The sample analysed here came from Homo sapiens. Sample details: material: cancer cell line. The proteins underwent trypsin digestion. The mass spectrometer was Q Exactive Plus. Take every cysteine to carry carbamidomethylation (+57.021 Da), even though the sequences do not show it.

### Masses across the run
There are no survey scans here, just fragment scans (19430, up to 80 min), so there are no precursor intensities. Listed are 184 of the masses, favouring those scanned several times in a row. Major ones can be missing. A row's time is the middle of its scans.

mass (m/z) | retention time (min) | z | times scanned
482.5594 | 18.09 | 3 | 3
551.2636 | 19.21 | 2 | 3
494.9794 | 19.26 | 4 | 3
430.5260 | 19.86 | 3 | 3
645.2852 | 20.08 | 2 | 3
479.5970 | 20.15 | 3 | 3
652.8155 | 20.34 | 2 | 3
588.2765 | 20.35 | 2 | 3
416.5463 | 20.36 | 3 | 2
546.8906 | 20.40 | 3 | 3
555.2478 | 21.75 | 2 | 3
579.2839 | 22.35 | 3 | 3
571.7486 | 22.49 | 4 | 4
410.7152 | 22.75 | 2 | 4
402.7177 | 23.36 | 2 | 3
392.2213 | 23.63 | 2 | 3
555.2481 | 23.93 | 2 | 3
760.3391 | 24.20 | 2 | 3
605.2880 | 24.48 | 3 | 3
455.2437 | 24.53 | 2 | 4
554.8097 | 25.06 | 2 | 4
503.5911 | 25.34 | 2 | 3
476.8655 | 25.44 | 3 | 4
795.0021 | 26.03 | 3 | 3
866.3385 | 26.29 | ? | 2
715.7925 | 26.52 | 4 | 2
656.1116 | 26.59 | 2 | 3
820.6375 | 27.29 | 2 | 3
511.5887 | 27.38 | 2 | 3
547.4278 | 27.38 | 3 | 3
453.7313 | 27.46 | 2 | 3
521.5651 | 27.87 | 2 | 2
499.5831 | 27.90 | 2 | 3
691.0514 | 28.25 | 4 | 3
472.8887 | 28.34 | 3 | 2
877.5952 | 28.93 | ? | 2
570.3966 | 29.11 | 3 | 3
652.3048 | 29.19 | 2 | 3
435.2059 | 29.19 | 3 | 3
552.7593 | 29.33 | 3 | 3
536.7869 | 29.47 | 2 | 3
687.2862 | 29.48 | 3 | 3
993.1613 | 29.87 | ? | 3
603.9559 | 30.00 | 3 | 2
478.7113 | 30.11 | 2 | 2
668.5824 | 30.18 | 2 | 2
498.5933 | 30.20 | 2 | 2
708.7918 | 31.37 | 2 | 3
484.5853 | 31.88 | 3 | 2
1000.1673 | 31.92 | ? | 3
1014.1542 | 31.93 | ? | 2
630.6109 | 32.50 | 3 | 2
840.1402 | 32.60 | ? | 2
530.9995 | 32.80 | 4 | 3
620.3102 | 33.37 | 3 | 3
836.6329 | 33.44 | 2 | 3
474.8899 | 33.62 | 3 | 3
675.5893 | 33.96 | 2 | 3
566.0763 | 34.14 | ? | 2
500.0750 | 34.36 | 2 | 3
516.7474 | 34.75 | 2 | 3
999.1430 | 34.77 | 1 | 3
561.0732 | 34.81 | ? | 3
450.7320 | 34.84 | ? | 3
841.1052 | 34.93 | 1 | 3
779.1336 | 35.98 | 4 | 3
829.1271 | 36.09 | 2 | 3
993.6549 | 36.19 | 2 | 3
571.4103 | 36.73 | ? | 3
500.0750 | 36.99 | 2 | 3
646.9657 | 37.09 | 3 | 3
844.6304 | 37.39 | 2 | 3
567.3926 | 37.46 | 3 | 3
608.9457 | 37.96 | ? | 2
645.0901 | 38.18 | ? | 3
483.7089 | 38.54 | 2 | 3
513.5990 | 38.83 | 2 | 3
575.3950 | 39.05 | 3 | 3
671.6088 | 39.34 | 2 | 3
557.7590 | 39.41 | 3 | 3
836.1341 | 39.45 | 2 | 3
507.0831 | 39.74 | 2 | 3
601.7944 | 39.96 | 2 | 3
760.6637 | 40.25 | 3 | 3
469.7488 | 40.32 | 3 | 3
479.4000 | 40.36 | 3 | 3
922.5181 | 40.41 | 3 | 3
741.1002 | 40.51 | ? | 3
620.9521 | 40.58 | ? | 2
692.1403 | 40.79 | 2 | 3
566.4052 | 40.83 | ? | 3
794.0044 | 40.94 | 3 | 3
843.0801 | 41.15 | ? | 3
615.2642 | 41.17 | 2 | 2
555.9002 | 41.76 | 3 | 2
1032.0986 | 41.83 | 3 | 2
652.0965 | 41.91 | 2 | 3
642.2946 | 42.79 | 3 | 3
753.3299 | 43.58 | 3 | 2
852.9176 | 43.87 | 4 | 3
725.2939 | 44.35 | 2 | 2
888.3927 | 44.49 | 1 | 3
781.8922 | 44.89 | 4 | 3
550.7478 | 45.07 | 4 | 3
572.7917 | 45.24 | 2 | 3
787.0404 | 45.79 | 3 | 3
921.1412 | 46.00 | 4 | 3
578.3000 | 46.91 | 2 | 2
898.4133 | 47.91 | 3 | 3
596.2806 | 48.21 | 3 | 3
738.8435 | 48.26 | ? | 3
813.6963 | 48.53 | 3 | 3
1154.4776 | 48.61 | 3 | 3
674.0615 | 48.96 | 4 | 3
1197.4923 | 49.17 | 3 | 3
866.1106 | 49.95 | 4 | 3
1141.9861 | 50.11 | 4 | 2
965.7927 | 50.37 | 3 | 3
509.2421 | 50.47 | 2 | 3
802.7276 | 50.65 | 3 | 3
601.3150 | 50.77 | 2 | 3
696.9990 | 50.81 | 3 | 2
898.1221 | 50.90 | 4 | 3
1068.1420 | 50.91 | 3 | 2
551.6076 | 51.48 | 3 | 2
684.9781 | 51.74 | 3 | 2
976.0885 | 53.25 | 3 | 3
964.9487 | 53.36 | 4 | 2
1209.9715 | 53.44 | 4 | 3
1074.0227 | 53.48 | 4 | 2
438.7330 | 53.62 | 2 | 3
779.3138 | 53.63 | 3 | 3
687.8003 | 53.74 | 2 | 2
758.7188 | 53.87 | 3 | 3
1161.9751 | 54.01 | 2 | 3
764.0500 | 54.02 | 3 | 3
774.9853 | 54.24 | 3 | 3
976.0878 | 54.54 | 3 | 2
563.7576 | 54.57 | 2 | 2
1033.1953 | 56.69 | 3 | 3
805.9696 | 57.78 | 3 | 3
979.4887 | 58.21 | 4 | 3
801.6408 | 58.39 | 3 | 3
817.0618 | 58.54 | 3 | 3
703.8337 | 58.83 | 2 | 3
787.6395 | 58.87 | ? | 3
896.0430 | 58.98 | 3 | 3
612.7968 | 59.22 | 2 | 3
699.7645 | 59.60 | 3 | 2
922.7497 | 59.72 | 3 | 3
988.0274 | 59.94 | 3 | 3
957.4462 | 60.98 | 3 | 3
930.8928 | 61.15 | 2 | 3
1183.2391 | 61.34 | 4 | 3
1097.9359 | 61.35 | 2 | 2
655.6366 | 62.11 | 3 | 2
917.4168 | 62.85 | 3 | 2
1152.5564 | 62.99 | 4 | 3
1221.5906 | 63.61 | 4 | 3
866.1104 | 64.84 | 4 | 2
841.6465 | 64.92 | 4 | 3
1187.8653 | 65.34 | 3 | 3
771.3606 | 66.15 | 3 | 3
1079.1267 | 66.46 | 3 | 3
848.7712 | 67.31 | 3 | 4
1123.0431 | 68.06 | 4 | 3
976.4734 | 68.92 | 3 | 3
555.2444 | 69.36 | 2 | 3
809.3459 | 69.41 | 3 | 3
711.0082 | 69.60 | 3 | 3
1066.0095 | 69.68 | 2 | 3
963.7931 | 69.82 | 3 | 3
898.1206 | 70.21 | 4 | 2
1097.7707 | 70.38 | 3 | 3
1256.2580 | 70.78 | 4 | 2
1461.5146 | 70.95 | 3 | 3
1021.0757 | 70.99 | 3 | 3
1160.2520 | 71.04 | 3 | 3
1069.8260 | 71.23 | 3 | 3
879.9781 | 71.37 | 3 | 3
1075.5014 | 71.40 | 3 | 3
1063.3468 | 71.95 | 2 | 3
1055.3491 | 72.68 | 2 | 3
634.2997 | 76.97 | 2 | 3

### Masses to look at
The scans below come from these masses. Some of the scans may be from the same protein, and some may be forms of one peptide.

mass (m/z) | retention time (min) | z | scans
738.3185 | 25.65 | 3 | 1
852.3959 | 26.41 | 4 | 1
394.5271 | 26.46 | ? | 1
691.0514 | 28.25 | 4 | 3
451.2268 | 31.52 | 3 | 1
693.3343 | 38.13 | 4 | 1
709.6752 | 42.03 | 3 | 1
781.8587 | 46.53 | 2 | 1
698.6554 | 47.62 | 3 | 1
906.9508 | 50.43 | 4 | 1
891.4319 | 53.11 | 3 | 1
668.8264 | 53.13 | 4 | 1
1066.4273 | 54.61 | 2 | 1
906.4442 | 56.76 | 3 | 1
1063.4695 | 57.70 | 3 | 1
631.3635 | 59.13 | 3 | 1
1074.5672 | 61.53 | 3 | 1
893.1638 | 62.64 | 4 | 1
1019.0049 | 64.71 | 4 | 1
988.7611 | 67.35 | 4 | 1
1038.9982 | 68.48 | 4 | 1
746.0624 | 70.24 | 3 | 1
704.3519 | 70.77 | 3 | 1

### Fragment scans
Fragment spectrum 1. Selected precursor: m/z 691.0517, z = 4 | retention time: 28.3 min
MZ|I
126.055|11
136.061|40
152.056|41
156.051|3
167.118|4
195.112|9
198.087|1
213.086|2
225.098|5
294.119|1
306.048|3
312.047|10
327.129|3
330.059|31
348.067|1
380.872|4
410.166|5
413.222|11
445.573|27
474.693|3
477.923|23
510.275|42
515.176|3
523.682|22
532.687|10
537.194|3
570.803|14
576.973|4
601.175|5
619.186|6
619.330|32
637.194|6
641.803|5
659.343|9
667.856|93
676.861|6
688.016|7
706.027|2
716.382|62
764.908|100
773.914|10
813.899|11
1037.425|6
Leading candidate: SHS[Phospho]GTSPDNTAPPPPPPRPQPSHS[Phospho]R
Certainty: 0.30
Could also be: SHS[Phospho]GTSPDNTAPPPPPPRPQPS[Phospho]HSR (0.20); SHSGTS[Phospho]PDNTAPPPPPPRPQPSHS[Phospho]R (0.15); SHSGTS[Phospho]PDNTAPPPPPPRPQPS[Phospho]HSR (0.10)
Same sequence; the site is what is uncertain.
What each peak is (top candidate): 167.118: internal PP-CO, 195.112: internal PP, 213.086: internal PD, 225.098: b2, 294.119: b3-H3PO4, 327.129: internal PDN, 523.682: b10-H2O++, 532.687: b10++, 570.803: y10-H3PO4++, 619.186: b6-H2O, 619.330: y11-H3PO4++, 637.194: b6, 667.856: y12-H3PO4++, 716.382: y13-H3PO4++, 764.908: y14-H3PO4++, 813.899: y14++, 1037.425: b11-H3PO4

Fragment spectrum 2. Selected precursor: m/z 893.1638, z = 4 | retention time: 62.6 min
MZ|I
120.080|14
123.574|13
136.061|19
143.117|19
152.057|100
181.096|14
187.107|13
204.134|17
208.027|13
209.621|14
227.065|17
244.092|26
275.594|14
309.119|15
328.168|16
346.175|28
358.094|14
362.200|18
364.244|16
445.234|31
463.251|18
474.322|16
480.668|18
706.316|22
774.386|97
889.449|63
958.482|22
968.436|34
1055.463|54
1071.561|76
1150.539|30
Leading candidate: GISEDSHLESLQDVGQSAAPTFMIS[Phospho]PETVTGTGK
Certainty: 0.90
Could also be: -
What each peak is: 120.080: immonium F, 143.117: a2, 187.107: y2-NH3, 204.134: y2, 244.092: internal QD, 346.175: internal PTF, 362.200: y4, 445.234: y9++, 463.251: y5, 706.316: b13++, 774.386: y8-H2O, 889.449: y9, 958.482: y10-H3PO4, 968.436: b9, 1055.463: b10, 1071.561: y11-H3PO4, 1150.539: b11-H2O

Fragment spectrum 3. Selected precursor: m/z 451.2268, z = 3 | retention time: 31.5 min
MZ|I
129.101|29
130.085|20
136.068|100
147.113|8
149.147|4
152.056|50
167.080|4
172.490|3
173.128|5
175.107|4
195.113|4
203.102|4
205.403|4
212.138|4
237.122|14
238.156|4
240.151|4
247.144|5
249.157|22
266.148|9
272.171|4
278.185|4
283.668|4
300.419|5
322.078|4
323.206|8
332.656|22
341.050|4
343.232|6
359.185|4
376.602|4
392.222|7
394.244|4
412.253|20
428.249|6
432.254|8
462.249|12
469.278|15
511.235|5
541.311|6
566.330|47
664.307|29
Leading candidate: TTKPPYPGS[Phospho]PVK
Certainty: 0.99
Could also be: -
What each peak is: 129.101: y1-H2O, 130.085: y1-NH3, 147.113: y1, 175.107: a2, 203.102: b2, 283.668: y6-H3PO4++, 322.078: internal PGS[Phospho], 323.206: internal KPP, 332.656: y6++, 343.232: y3, 412.253: y4-H3PO4, 428.249: b4, 462.249: y9-H3PO4++, 469.278: y5-H3PO4, 511.235: y9++, 566.330: y6-H3PO4, 664.307: y6

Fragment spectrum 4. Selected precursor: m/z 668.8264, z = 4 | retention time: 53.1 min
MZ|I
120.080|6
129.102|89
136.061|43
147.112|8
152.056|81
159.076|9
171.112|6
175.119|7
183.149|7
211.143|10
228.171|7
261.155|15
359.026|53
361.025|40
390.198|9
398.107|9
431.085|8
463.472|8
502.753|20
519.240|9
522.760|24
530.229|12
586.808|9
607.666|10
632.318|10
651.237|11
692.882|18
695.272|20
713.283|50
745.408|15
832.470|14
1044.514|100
Leading candidate: TGSDHTNPTS[Phospho]PLLVKPSDLLEENK
Certainty: 0.98
Could also be: -
What each peak is: 129.102: y1-H2O, 147.112: y1, 159.076: b2, 183.149: internal PL-CO, 211.143: internal PL, 228.171: internal VK, 261.155: y2, 390.198: y3, 519.240: y4, 522.760: y9++, 586.808: y10++, 632.318: y5, 692.882: y12++, 695.272: b7-H2O, 713.283: b7, 745.408: y6, 832.470: y15-H3PO4++, 1044.514: y9

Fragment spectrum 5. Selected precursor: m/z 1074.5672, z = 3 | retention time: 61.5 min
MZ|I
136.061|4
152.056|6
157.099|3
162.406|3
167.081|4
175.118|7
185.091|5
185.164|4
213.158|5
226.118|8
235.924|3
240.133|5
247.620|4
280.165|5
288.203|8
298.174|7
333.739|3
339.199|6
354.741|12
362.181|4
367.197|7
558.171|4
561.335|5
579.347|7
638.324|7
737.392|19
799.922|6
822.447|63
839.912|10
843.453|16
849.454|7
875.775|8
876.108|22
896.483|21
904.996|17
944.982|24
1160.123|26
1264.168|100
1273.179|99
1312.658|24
Leading candidate: VLS[Phospho]PSLPGAGGAGGLVPLPGAPGGRPSPPNPELR
Certainty: 0.40
Could also be: VLSPS[Phospho]LPGAGGAGGLVPLPGAPGGRPSPPNPELR (0.15)
Same sequence; the site is what is uncertain.
What each peak is (top candidate): 157.099: internal PS-CO, 167.081: internal PS-H2O, 175.118: y1, 185.091: internal PS, 185.164: a2, 213.158: b2, 226.118: internal PGA, 280.165: internal PSL-H2O, 288.203: y2, 298.174: internal PSL, 339.199: internal LPGA, 579.347: b6-H3PO4, 799.922: y16++, 822.447: y7, 896.483: y18-NH3++, 904.996: y18++, 1264.168: y28-H2O++, 1273.179: y28++

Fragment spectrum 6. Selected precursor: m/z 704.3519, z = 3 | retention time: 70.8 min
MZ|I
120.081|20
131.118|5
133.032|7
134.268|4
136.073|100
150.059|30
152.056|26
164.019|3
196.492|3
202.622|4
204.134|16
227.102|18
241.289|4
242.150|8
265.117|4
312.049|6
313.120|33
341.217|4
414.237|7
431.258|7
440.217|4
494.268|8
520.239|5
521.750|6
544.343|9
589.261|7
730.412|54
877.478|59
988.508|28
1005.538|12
Leading candidate: QLS[Phospho]PESLGTLQFGELNLGK
Certainty: 0.65
Could also be: QLSPES[Phospho]LGTLQFGELNLGK (0.20)
Same sequence; the site is what is uncertain.
What each peak is (top candidate): 120.081: immonium F, 204.134: y2, 227.102: internal PE, 242.150: b2, 341.217: internal LNL, 414.237: y4-NH3, 431.258: y4, 494.268: y9-H2O++, 544.343: y5, 730.412: y7, 877.478: y8, 988.508: y9-NH3, 1005.538: y9

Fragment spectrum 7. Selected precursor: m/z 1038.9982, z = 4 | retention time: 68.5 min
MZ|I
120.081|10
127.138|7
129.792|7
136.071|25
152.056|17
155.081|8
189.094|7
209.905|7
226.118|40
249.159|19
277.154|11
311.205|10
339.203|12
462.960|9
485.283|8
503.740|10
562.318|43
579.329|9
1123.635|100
Leading candidate: YLPGAITS[Phospho]PDEHILTPDSSFSKS[Phospho]PESLPGPALEDIAIK
Certainty: 0.10
Could also be: YLPGAITSPDEHILT[Phospho]PDSSFSKS[Phospho]PESLPGPALEDIAIK (0.05); YLPGAITS[Phospho]PDEHILT[Phospho]PDSSFSKSPESLPGPALEDIAIK (0.05)
Same sequence; the site is what is uncertain.
What each peak is (top candidate): 120.081: immonium F, 155.081: internal PG, 226.118: internal PGA, 249.159: a2, 277.154: b2, 339.203: internal LPGA, 485.283: y9++, 562.318: y11++, 1123.635: y11

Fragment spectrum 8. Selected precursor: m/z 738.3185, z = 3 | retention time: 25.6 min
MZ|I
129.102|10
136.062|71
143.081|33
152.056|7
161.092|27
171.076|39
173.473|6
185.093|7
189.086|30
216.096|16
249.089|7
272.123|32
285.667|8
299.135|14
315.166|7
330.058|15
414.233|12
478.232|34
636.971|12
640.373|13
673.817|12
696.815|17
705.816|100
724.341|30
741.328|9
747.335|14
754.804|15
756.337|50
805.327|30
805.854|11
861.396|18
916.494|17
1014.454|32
Leading candidate: STTSQVTPAEEKDGHS[Phospho]PM[Oxidation]SK
Certainty: 0.90
Could also be: -
What each peak is: 129.102: y1-H2O, 161.092: a2, 171.076: b2-H2O, 189.086: b2, 216.096: internal SQ, 272.123: b3-H2O, 315.166: internal SQV, 414.233: y4-CH4SO, 478.232: y4, 705.816: y13-H3PO4++, 741.328: y7-H3PO4, 754.804: y13++, 756.337: y14-H3PO4++, 805.327: y14++, 1014.454: y19-H3PO4++

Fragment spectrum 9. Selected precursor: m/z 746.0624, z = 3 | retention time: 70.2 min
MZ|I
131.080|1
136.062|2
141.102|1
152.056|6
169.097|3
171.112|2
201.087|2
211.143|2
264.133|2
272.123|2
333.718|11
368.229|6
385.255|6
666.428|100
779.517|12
Leading candidate: VAAQS[Phospho]PPSPASAEALLPALPLR
Certainty: 0.30
Could also be: VAAQSPPS[Phospho]PASAEALLPALPLR (0.25); VAAQSPPSPAS[Phospho]AEALLPALPLR (0.05)
Same sequence; the site is what is uncertain.
What each peak is (top candidate): 141.102: internal PA-CO, 169.097: internal PA, 171.112: b2, 201.087: internal AE, 211.143: internal LP, 272.123: internal AEA, 333.718: y6++, 368.229: y3-NH3, 385.255: y3, 666.428: y6, 779.517: y7

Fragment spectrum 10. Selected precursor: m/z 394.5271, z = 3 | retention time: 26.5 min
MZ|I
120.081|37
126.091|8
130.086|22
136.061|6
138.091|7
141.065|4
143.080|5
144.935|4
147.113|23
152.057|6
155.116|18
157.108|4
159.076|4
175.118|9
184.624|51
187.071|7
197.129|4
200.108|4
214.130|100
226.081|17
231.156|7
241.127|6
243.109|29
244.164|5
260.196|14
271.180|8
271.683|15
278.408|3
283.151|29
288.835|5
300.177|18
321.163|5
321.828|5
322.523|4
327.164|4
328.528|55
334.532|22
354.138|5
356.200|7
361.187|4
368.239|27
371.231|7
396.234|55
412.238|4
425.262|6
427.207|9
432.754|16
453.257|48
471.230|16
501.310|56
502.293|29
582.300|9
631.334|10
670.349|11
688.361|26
Leading candidate: RGS[Phospho]IGENQIK
Certainty: 0.99
Could also be: -
What each peak is: 130.086: y1-NH3, 147.113: y1, 159.076: internal GE-CO, 187.071: internal GE, 214.130: b2, 243.109: internal NQ, 260.196: y2, 283.151: b3-H3PO4, 371.231: y3-NH3, 396.234: b4-H3PO4, 453.257: b5-H3PO4, 502.293: y4, 582.300: b6-H3PO4, 631.334: y5, 670.349: y6-H2O, 688.361: y6

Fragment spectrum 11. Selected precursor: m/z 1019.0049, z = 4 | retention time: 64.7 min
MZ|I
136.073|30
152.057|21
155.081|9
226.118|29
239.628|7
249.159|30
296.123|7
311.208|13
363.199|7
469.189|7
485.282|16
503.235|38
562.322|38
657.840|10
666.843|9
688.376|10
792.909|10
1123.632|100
Leading candidate: YLPGAITSPDEHILTPDSSFSKS[Phospho]PESLPGPALEDIAIK
Certainty: 0.15
Could also be: YLPGAITS[Phospho]PDEHILTPDSSFSKSPESLPGPALEDIAIK (0.15); YLPGAITSPDEHILT[Phospho]PDSSFSKSPESLPGPALEDIAIK (0.10)
Same sequence; the site is what is uncertain.
What each peak is (top candidate): 136.073: immonium Y, 155.081: internal PG, 226.118: internal PGA, 249.159: a2, 485.282: y9++, 562.322: y11++, 688.376: y6, 1123.632: y11

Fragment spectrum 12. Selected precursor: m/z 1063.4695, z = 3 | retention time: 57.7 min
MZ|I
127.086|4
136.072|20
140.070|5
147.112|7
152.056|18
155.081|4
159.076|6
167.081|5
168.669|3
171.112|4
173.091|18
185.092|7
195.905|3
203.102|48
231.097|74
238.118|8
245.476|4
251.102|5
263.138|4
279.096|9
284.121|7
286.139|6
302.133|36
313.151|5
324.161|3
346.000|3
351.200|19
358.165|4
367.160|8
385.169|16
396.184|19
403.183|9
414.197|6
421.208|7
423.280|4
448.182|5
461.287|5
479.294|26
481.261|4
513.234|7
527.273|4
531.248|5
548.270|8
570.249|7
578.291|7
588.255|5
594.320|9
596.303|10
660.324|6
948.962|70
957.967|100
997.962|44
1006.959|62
Leading candidate: TEATQGLDYVPSAGTIS[Phospho]PTSS[Phospho]LEEDKGFK
Certainty: 0.30
Could also be: TEATQGLDYVPSAGTIS[Phospho]PTS[Phospho]SLEEDKGFK (0.25); TEATQGLDYVPSAGTIS[Phospho]PT[Phospho]SSLEEDKGFK (0.10)
Same sequence; the site is what is uncertain.
What each peak is (top candidate): 136.072: immonium Y, 147.112: y1, 155.081: internal AT-H2O, 159.076: internal SA, 167.081: internal PS-H2O, 171.112: internal GL, 173.091: internal AT, 185.092: internal PS, 203.102: a2, 231.097: b2, 251.102: internal DY-CO, 263.138: internal YV, 279.096: internal DY, 284.121: b3-H2O, 286.139: internal GLD, 302.133: b3, 313.151: internal PSAG, 351.200: y3, 385.169: b4-H2O, 403.183: b4, 414.197: internal QGLD, 461.287: y4-H2O, 479.294: y4, 513.234: b5-H2O, 570.249: b6-H2O, 588.255: b6, 594.320: y5, 660.324: y12-H3PO4++, 1006.959: y19-H3PO4++

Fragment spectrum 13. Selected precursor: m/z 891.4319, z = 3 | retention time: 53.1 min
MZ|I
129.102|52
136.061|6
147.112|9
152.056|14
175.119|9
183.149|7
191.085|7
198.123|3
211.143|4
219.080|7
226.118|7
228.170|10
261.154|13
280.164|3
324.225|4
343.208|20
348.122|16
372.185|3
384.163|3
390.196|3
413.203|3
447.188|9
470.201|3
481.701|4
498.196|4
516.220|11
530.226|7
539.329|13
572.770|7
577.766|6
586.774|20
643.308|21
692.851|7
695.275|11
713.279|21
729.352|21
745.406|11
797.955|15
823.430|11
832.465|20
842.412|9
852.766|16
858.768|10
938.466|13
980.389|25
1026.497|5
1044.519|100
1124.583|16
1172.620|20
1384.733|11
Same neutral mass as scan 4, at another charge and at about the same time. Shared peaks include that scan's b7, y1, y2, y3, y6 and y9.
Leading candidate: TGSDHTNPTS[Phospho]PLLVKPSDLLEENK
Certainty: 0.85
Could also be: -
What each peak is: 129.102: y1-H2O, 147.112: y1, 183.149: internal PL-CO, 211.143: internal PL, 228.170: internal VK, 261.154: y2, 324.225: internal PLL, 372.185: y3-H2O, 390.196: y3, 413.203: internal PSDL, 447.188: b9-H2O++, 470.201: a5, 498.196: b5, 695.275: b7-H2O, 713.279: b7, 745.406: y6, 797.955: y14++, 832.465: y15-H3PO4++, 842.412: y7-H2O, 858.768: parent-H3PO4+++, 980.389: b10-H3PO4, 1026.497: y9-H2O, 1044.519: y9, 1172.620: y10

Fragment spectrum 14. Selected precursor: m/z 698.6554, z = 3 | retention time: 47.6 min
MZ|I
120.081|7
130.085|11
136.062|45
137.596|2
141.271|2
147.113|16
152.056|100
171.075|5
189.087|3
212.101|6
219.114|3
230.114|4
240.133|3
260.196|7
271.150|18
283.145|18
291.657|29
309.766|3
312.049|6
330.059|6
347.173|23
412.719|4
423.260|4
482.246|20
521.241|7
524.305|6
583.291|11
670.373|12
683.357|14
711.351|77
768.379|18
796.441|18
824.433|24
Leading candidate: RNPNTQLSTS[Phospho]FDETYIK
Certainty: 0.40
Could also be: RNPNTQLS[Phospho]TSFDETYIK (0.30); RNPNTQLST[Phospho]SFDETYIK (0.25)
Same sequence; the site is what is uncertain.
What each peak is (top candidate): 120.081: immonium F, 130.085: y1-NH3, 147.113: y1, 171.075: internal ST-H2O, 189.087: internal ST, 212.101: internal NP, 230.114: internal TQ, 260.196: y2, 271.150: b2, 283.145: b5-H2O++, 347.173: b6-H2O++, 412.719: b7++, 423.260: y3, 482.246: b4, 524.305: y4, 583.291: b5, 683.357: a6, 711.351: b6, 768.379: y6, 796.441: a7, 824.433: b7

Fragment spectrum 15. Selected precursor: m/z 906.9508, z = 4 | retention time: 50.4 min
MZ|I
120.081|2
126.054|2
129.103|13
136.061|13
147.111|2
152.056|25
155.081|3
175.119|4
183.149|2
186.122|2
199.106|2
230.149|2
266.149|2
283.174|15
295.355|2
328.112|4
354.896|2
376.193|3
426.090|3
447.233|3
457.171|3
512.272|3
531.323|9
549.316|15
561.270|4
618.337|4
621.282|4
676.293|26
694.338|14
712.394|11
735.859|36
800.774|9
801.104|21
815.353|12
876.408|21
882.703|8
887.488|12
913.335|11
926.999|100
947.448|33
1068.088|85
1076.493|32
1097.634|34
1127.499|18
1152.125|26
Leading candidate: [Gln->pyro-Glu]-QESFT[Phospho]KEPASGPPAPGKPPHISSHPLLQDLAATR
Certainty: 0.60
Could also be: [Gln->pyro-Glu]-QESFTKEPAS[Phospho]GPPAPGKPPHISSHPLLQDLAATR (0.20)
Same sequence; the site is what is uncertain.
What each peak is (top candidate): 120.081: immonium F, 155.081: internal GP, 175.119: y1, 186.122: internal GK, 266.149: internal PPA, 283.174: internal PGK, 328.112: b3, 457.171: b7++, 531.323: y5, 549.316: y10++, 618.337: y17+++, 712.394: y20+++, 800.774: y23+++, 801.104: y23+++ M+1, 815.353: b7-H3PO4, 887.488: y8, 913.335: b7, 926.999: y17++, 1068.088: y20++, 1097.634: y10, 1127.499: b11-H3PO4, 1152.125: y22++

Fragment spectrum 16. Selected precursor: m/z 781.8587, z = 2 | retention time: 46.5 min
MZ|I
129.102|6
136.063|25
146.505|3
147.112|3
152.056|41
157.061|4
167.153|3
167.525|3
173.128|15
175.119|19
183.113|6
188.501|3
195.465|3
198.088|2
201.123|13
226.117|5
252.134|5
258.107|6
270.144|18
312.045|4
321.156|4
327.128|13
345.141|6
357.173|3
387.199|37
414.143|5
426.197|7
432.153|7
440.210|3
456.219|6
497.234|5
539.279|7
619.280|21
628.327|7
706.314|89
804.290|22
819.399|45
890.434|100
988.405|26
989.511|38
Leading candidate: LSSSTVAISYS[Phospho]PDR
Certainty: 0.99
Could also be: -
What each peak is: 173.128: a2, 175.119: y1, 183.113: b2-H2O, 201.123: b2, 270.144: b3-H2O, 357.173: b4-H2O, 387.199: y3, 456.219: y4-H3PO4, 619.280: y5-H3PO4, 628.327: b7-H2O, 706.314: y6-H3PO4, 804.290: y6, 819.399: y7-H3PO4, 890.434: y8-H3PO4, 988.405: y8, 989.511: y9-H3PO4

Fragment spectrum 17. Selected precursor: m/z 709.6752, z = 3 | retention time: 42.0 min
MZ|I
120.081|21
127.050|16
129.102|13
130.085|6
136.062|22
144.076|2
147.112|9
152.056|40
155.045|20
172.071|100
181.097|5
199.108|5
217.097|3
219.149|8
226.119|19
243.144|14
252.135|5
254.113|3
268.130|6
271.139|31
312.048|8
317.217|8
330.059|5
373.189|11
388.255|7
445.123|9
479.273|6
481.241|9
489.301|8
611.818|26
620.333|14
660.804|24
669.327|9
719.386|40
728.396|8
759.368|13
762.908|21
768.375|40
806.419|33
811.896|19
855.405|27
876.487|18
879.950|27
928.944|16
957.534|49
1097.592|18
Leading candidate: GNVFSSPTAAGT[Phospho]PNKETAGLK
Certainty: 0.98
Could also be: -
What each peak is: 120.081: immonium F, 129.102: y1-H2O, 130.085: y1-NH3, 144.076: a2, 147.112: y1, 155.045: b2-NH3, 172.071: b2, 181.097: internal PT-H2O, 199.108: internal PT, 243.144: a3, 254.113: b3-NH3, 271.139: b3, 317.217: y3, 388.255: y4, 479.273: y9++, 489.301: y5, 620.333: y13-H3PO4++, 660.804: y13-NH3++, 669.327: y13++, 719.386: y15-H3PO4++, 759.368: y15-H2O++, 762.908: y16-H3PO4++, 768.375: y15++, 806.419: y17-H3PO4++, 811.896: y16++, 855.405: y17++, 879.950: y18-H3PO4++, 928.944: y18++, 957.534: y9, 1097.592: y11-H3PO4

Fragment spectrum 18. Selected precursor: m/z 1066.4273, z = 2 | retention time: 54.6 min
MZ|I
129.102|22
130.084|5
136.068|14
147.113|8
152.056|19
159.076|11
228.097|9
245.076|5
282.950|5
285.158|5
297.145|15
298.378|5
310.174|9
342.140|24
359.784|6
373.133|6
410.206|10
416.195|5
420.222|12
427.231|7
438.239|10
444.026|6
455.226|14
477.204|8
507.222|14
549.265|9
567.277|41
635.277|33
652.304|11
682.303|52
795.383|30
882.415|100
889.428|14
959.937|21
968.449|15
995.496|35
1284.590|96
Leading candidate: TGS[Phospho]NIS[Phospho]GASSDISLDEQYK
Certainty: 0.90
Could also be: -
What each peak is: 129.102: y1-H2O, 130.084: y1-NH3, 147.113: y1, 159.076: b2, 228.097: b3-H3PO4, 245.076: internal DE, 310.174: y2, 342.140: b4-H3PO4, 373.133: internal DEQ, 420.222: y3-H2O, 438.239: y3, 455.226: b5-H3PO4, 549.265: y4-H2O, 567.277: y4, 682.303: y5, 795.383: y6, 882.415: y7, 995.496: y8, 1284.590: y11

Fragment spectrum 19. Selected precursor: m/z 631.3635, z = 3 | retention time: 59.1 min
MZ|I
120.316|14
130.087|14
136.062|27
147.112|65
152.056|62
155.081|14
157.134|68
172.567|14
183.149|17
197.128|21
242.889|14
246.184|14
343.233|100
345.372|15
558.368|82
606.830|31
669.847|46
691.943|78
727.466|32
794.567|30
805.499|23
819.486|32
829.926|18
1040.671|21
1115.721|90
Leading candidate: ALS[Phospho]SAGPIPIRPPIVPVK
Certainty: 0.60
Could also be: ALSS[Phospho]AGPIPIRPPIVPVK (0.30)
Same sequence; the site is what is uncertain.
What each peak is (top candidate): 130.087: y1-NH3, 147.112: y1, 155.081: internal GP, 157.134: a2, 197.128: internal VP, 246.184: y2, 343.233: y3, 558.368: y10++, 691.943: y13++, 727.466: y14++, 805.499: y16-H3PO4++, 1115.721: y10

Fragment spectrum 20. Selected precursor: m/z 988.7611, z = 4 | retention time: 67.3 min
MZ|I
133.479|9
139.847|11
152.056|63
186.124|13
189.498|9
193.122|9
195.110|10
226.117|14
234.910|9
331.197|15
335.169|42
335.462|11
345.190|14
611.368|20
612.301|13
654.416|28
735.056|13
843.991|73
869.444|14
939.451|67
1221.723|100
Leading candidate: S[Phospho]PASSSLPAFLPTTHSPPGPQQPPASLPGLTAQPLLSPK
Certainty: 0.30
Could also be: SPASSSLPAFLPTTHS[Phospho]PPGPQQPPASLPGLTAQPLLSPK (0.10); SPASSS[Phospho]LPAFLPTTHSPPGPQQPPASLPGLTAQPLLSPK (0.05); SPASS[Phospho]SLPAFLPTTHSPPGPQQPPASLPGLTAQPLLSPK (0.05)
Same sequence; the site is what is uncertain.
What each peak is (top candidate): 226.117: internal PQ, 331.197: y3, 611.368: y12++, 612.301: b7-H3PO4, 654.416: y6, 843.991: y17++, 1221.723: y12

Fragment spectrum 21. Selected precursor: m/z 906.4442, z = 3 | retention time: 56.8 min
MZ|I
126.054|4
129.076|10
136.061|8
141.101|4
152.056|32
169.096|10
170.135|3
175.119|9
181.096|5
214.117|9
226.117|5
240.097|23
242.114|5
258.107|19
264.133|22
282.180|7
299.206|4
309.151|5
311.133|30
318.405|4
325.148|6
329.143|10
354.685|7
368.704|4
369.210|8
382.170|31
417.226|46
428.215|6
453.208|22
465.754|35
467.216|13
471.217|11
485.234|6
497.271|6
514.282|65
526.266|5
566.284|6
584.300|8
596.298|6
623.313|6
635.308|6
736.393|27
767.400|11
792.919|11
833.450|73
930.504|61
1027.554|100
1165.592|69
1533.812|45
Leading candidate: EQAAALGPASATPALSSS[Phospho]PPPPSTLYR
Certainty: 0.30
Could also be: EQAAALGPASATPALS[Phospho]SSPPPPSTLYR (0.30); EQAAALGPASATPALSS[Phospho]SPPPPSTLYR (0.15); EQAAALGPASAT[Phospho]PALSSSPPPPSTLYR (0.10)
Same sequence; the site is what is uncertain.
What each peak is (top candidate): 141.101: internal PA-CO, 169.096: internal PA, 175.119: y1, 214.117: internal AAA, 226.117: internal GPA, 240.097: b2-H2O, 258.107: b2, 282.180: internal PAL, 311.133: b3-H2O, 329.143: b3, 368.704: y6++, 369.210: internal PALS, 382.170: b4-H2O, 417.226: y7++, 428.215: internal PASAT, 453.208: b5-H2O, 465.754: y8++, 471.217: b5, 514.282: y9++, 566.284: b6-H2O, 584.300: b6, 623.313: b7-H2O, 736.393: y6, 833.450: y7, 930.504: y8, 1027.554: y9, 1165.592: b13

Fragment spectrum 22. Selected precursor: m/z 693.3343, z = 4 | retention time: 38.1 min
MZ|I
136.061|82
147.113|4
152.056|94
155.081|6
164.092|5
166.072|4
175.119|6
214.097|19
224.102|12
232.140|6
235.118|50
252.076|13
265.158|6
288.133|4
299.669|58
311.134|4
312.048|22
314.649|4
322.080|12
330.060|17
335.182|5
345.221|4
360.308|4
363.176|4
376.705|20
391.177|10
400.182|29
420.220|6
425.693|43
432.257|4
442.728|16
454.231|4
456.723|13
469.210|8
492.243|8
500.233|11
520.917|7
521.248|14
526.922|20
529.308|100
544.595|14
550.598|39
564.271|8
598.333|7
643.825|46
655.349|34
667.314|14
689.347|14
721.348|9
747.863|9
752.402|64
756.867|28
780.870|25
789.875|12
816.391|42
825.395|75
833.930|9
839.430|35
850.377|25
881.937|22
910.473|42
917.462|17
Leading candidate: HPGAHQGNLASGLHSNAIASPGS[Phospho]PSLGR
Certainty: 0.99
Could also be: -
What each peak is: 155.081: internal PG, 175.119: y1, 232.140: y2, 235.118: b2, 265.158: y5++, 299.669: y6-H3PO4++, 314.649: b6++, 322.080: internal PGS[Phospho], 335.182: a4, 345.221: y3, 363.176: b4, 376.705: y8-H3PO4++, 391.177: b8-H2O++, 400.182: b8++, 420.220: y9-H3PO4++, 425.693: y8++, 432.257: y4, 456.723: b9++, 469.210: y9++, 492.243: b10++, 500.233: b5, 526.922: b16+++, 529.308: y5, 550.598: b17+++, 564.271: b12++, 598.333: y6-H3PO4, 655.349: y7-H3PO4, 667.314: b7-H2O, 689.347: b14++, 752.402: y8-H3PO4, 780.870: b16-H2O++, 789.875: b16++, 816.391: b17-H2O++, 825.395: b17++, 839.430: y9-H3PO4, 850.377: y8, 881.937: b18++, 910.473: y10-H3PO4, 917.462: b19++

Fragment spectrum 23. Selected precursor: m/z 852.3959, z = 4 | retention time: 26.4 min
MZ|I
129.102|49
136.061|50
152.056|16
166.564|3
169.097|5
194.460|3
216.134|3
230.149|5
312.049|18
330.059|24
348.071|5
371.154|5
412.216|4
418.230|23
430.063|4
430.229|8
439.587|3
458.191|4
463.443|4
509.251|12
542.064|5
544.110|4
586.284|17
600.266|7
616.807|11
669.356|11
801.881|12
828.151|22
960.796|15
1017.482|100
Leading candidate: KTEAPAAPAAQETKS[Phospho]DGAPASDSKPGSSEAAPSSK
Certainty: 0.40
Could also be: KTEAPAAPAAQET[Phospho]KSDGAPASDSKPGSSEAAPSSK (0.20)
Same sequence; the site is what is uncertain.
What each peak is (top candidate): 129.102: y1-H2O, 169.097: internal AP, 216.134: y2-H2O, 230.149: b2, 371.154: internal PASD, 412.216: b4-H2O, 418.230: y4, 430.229: b4, 458.191: internal PASDS, 586.284: internal PASDSK, 616.807: y13++, 669.356: b7, 801.881: y17++, 1017.482: y11

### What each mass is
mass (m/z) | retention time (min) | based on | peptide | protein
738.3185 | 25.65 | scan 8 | STTSQVTPAEEKDGHS[Phospho]PM[Oxidation]SK | MAP1A
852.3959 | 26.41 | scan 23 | KTEAPAAPAAQETKS[Phospho]DGAPASDSKPGSSEAAPSSK (only a guess) | BASP1, if the peptide is right
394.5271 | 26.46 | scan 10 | RGS[Phospho]IGENQIK | CALD1
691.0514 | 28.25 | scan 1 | SHS[Phospho]GTSPDNTAPPPPPPRPQPSHS[Phospho]R (only a guess) | REPS1, if the peptide is right
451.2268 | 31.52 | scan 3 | TTKPPYPGS[Phospho]PVK | MAP7D2
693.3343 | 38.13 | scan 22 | HPGAHQGNLASGLHSNAIASPGS[Phospho]PSLGR | TNS1
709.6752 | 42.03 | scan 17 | GNVFSSPTAAGT[Phospho]PNKETAGLK | CALD1 (or a close relative)
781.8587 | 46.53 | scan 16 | LSSSTVAISYS[Phospho]PDR | MAP7D2
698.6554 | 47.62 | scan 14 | RNPNTQLSTS[Phospho]FDETYIK (site uncertain) | NYAP2
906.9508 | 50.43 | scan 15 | [Gln->pyro-Glu]-QESFT[Phospho]KEPASGPPAPGKPPHISSHPLLQDLAATR (site uncertain) | CEP170B
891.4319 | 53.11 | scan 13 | TGSDHTNPTS[Phospho]PLLVKPSDLLEENK | REPS1
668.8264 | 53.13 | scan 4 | TGSDHTNPTS[Phospho]PLLVKPSDLLEENK | REPS1
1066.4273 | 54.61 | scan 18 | TGS[Phospho]NIS[Phospho]GASSDISLDEQYK | OSBP
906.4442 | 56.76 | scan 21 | EQAAALGPASATPALSSS[Phospho]PPPPSTLYR (site uncertain) | NYAP2
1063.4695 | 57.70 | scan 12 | TEATQGLDYVPSAGTIS[Phospho]PTSS[Phospho]LEEDKGFK (only a guess) | MAP1A, if the peptide is right
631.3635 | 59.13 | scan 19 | ALS[Phospho]SAGPIPIRPPIVPVK (site uncertain) | MTSS2
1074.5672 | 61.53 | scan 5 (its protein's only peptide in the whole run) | VLS[Phospho]PSLPGAGGAGGLVPLPGAPGGRPSPPNPELR (only a guess) | TBX1, if the peptide is right (rests on one peptide)
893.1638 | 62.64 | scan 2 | GISEDSHLESLQDVGQSAAPTFMIS[Phospho]PETVTGTGK | MAP4
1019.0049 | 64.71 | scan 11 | YLPGAITSPDEHILTPDSSFSKS[Phospho]PESLPGPALEDIAIK (only a guess) | MAP1A, if the peptide is right
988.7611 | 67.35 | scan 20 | S[Phospho]PASSSLPAFLPTTHSPPGPQQPPASLPGLTAQPLLSPK (only a guess) | TNS1, if the peptide is right
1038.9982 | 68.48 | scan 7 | YLPGAITS[Phospho]PDEHILTPDSSFSKS[Phospho]PESLPGPALEDIAIK (only a guess) | MAP1A, if the peptide is right
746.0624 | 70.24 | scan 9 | VAAQS[Phospho]PPSPASAEALLPALPLR (only a guess) | CEP170B, if the peptide is right
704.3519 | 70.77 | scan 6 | QLS[Phospho]PESLGTLQFGELNLGK (site uncertain) | MAP1A

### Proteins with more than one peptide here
- Scans 3 and 16: 2 peptides of MAP7 domain-containing protein 2 (MAP7D2, Q96T17). These scans cover residues 185-198 and 307-318 of its 732 residues.
- Scans 6 and 8: 2 peptides of Microtubule-associated protein 1A (MAP1A, P78559). These scans cover residues 1216-1234 and 2649-2668 of its 2803 residues. Scans 7, 11 and 12 may belong here too.
- Scans 10 and 17: 2 peptides of Isoform 4 of Caldesmon (CALD1, Q05682-4). These scans cover residues 200-209 and 464-484 of its 538 residues. 1 of the peptides could also come from a close relative.
- Scans 14 and 21: 2 peptides of Neuronal tyrosine-phosphorylated phosphoinositide-3-kinase adapter 2 (NYAP2, Q9P242). These scans cover residues 197-213 and 396-422 of its 653 residues.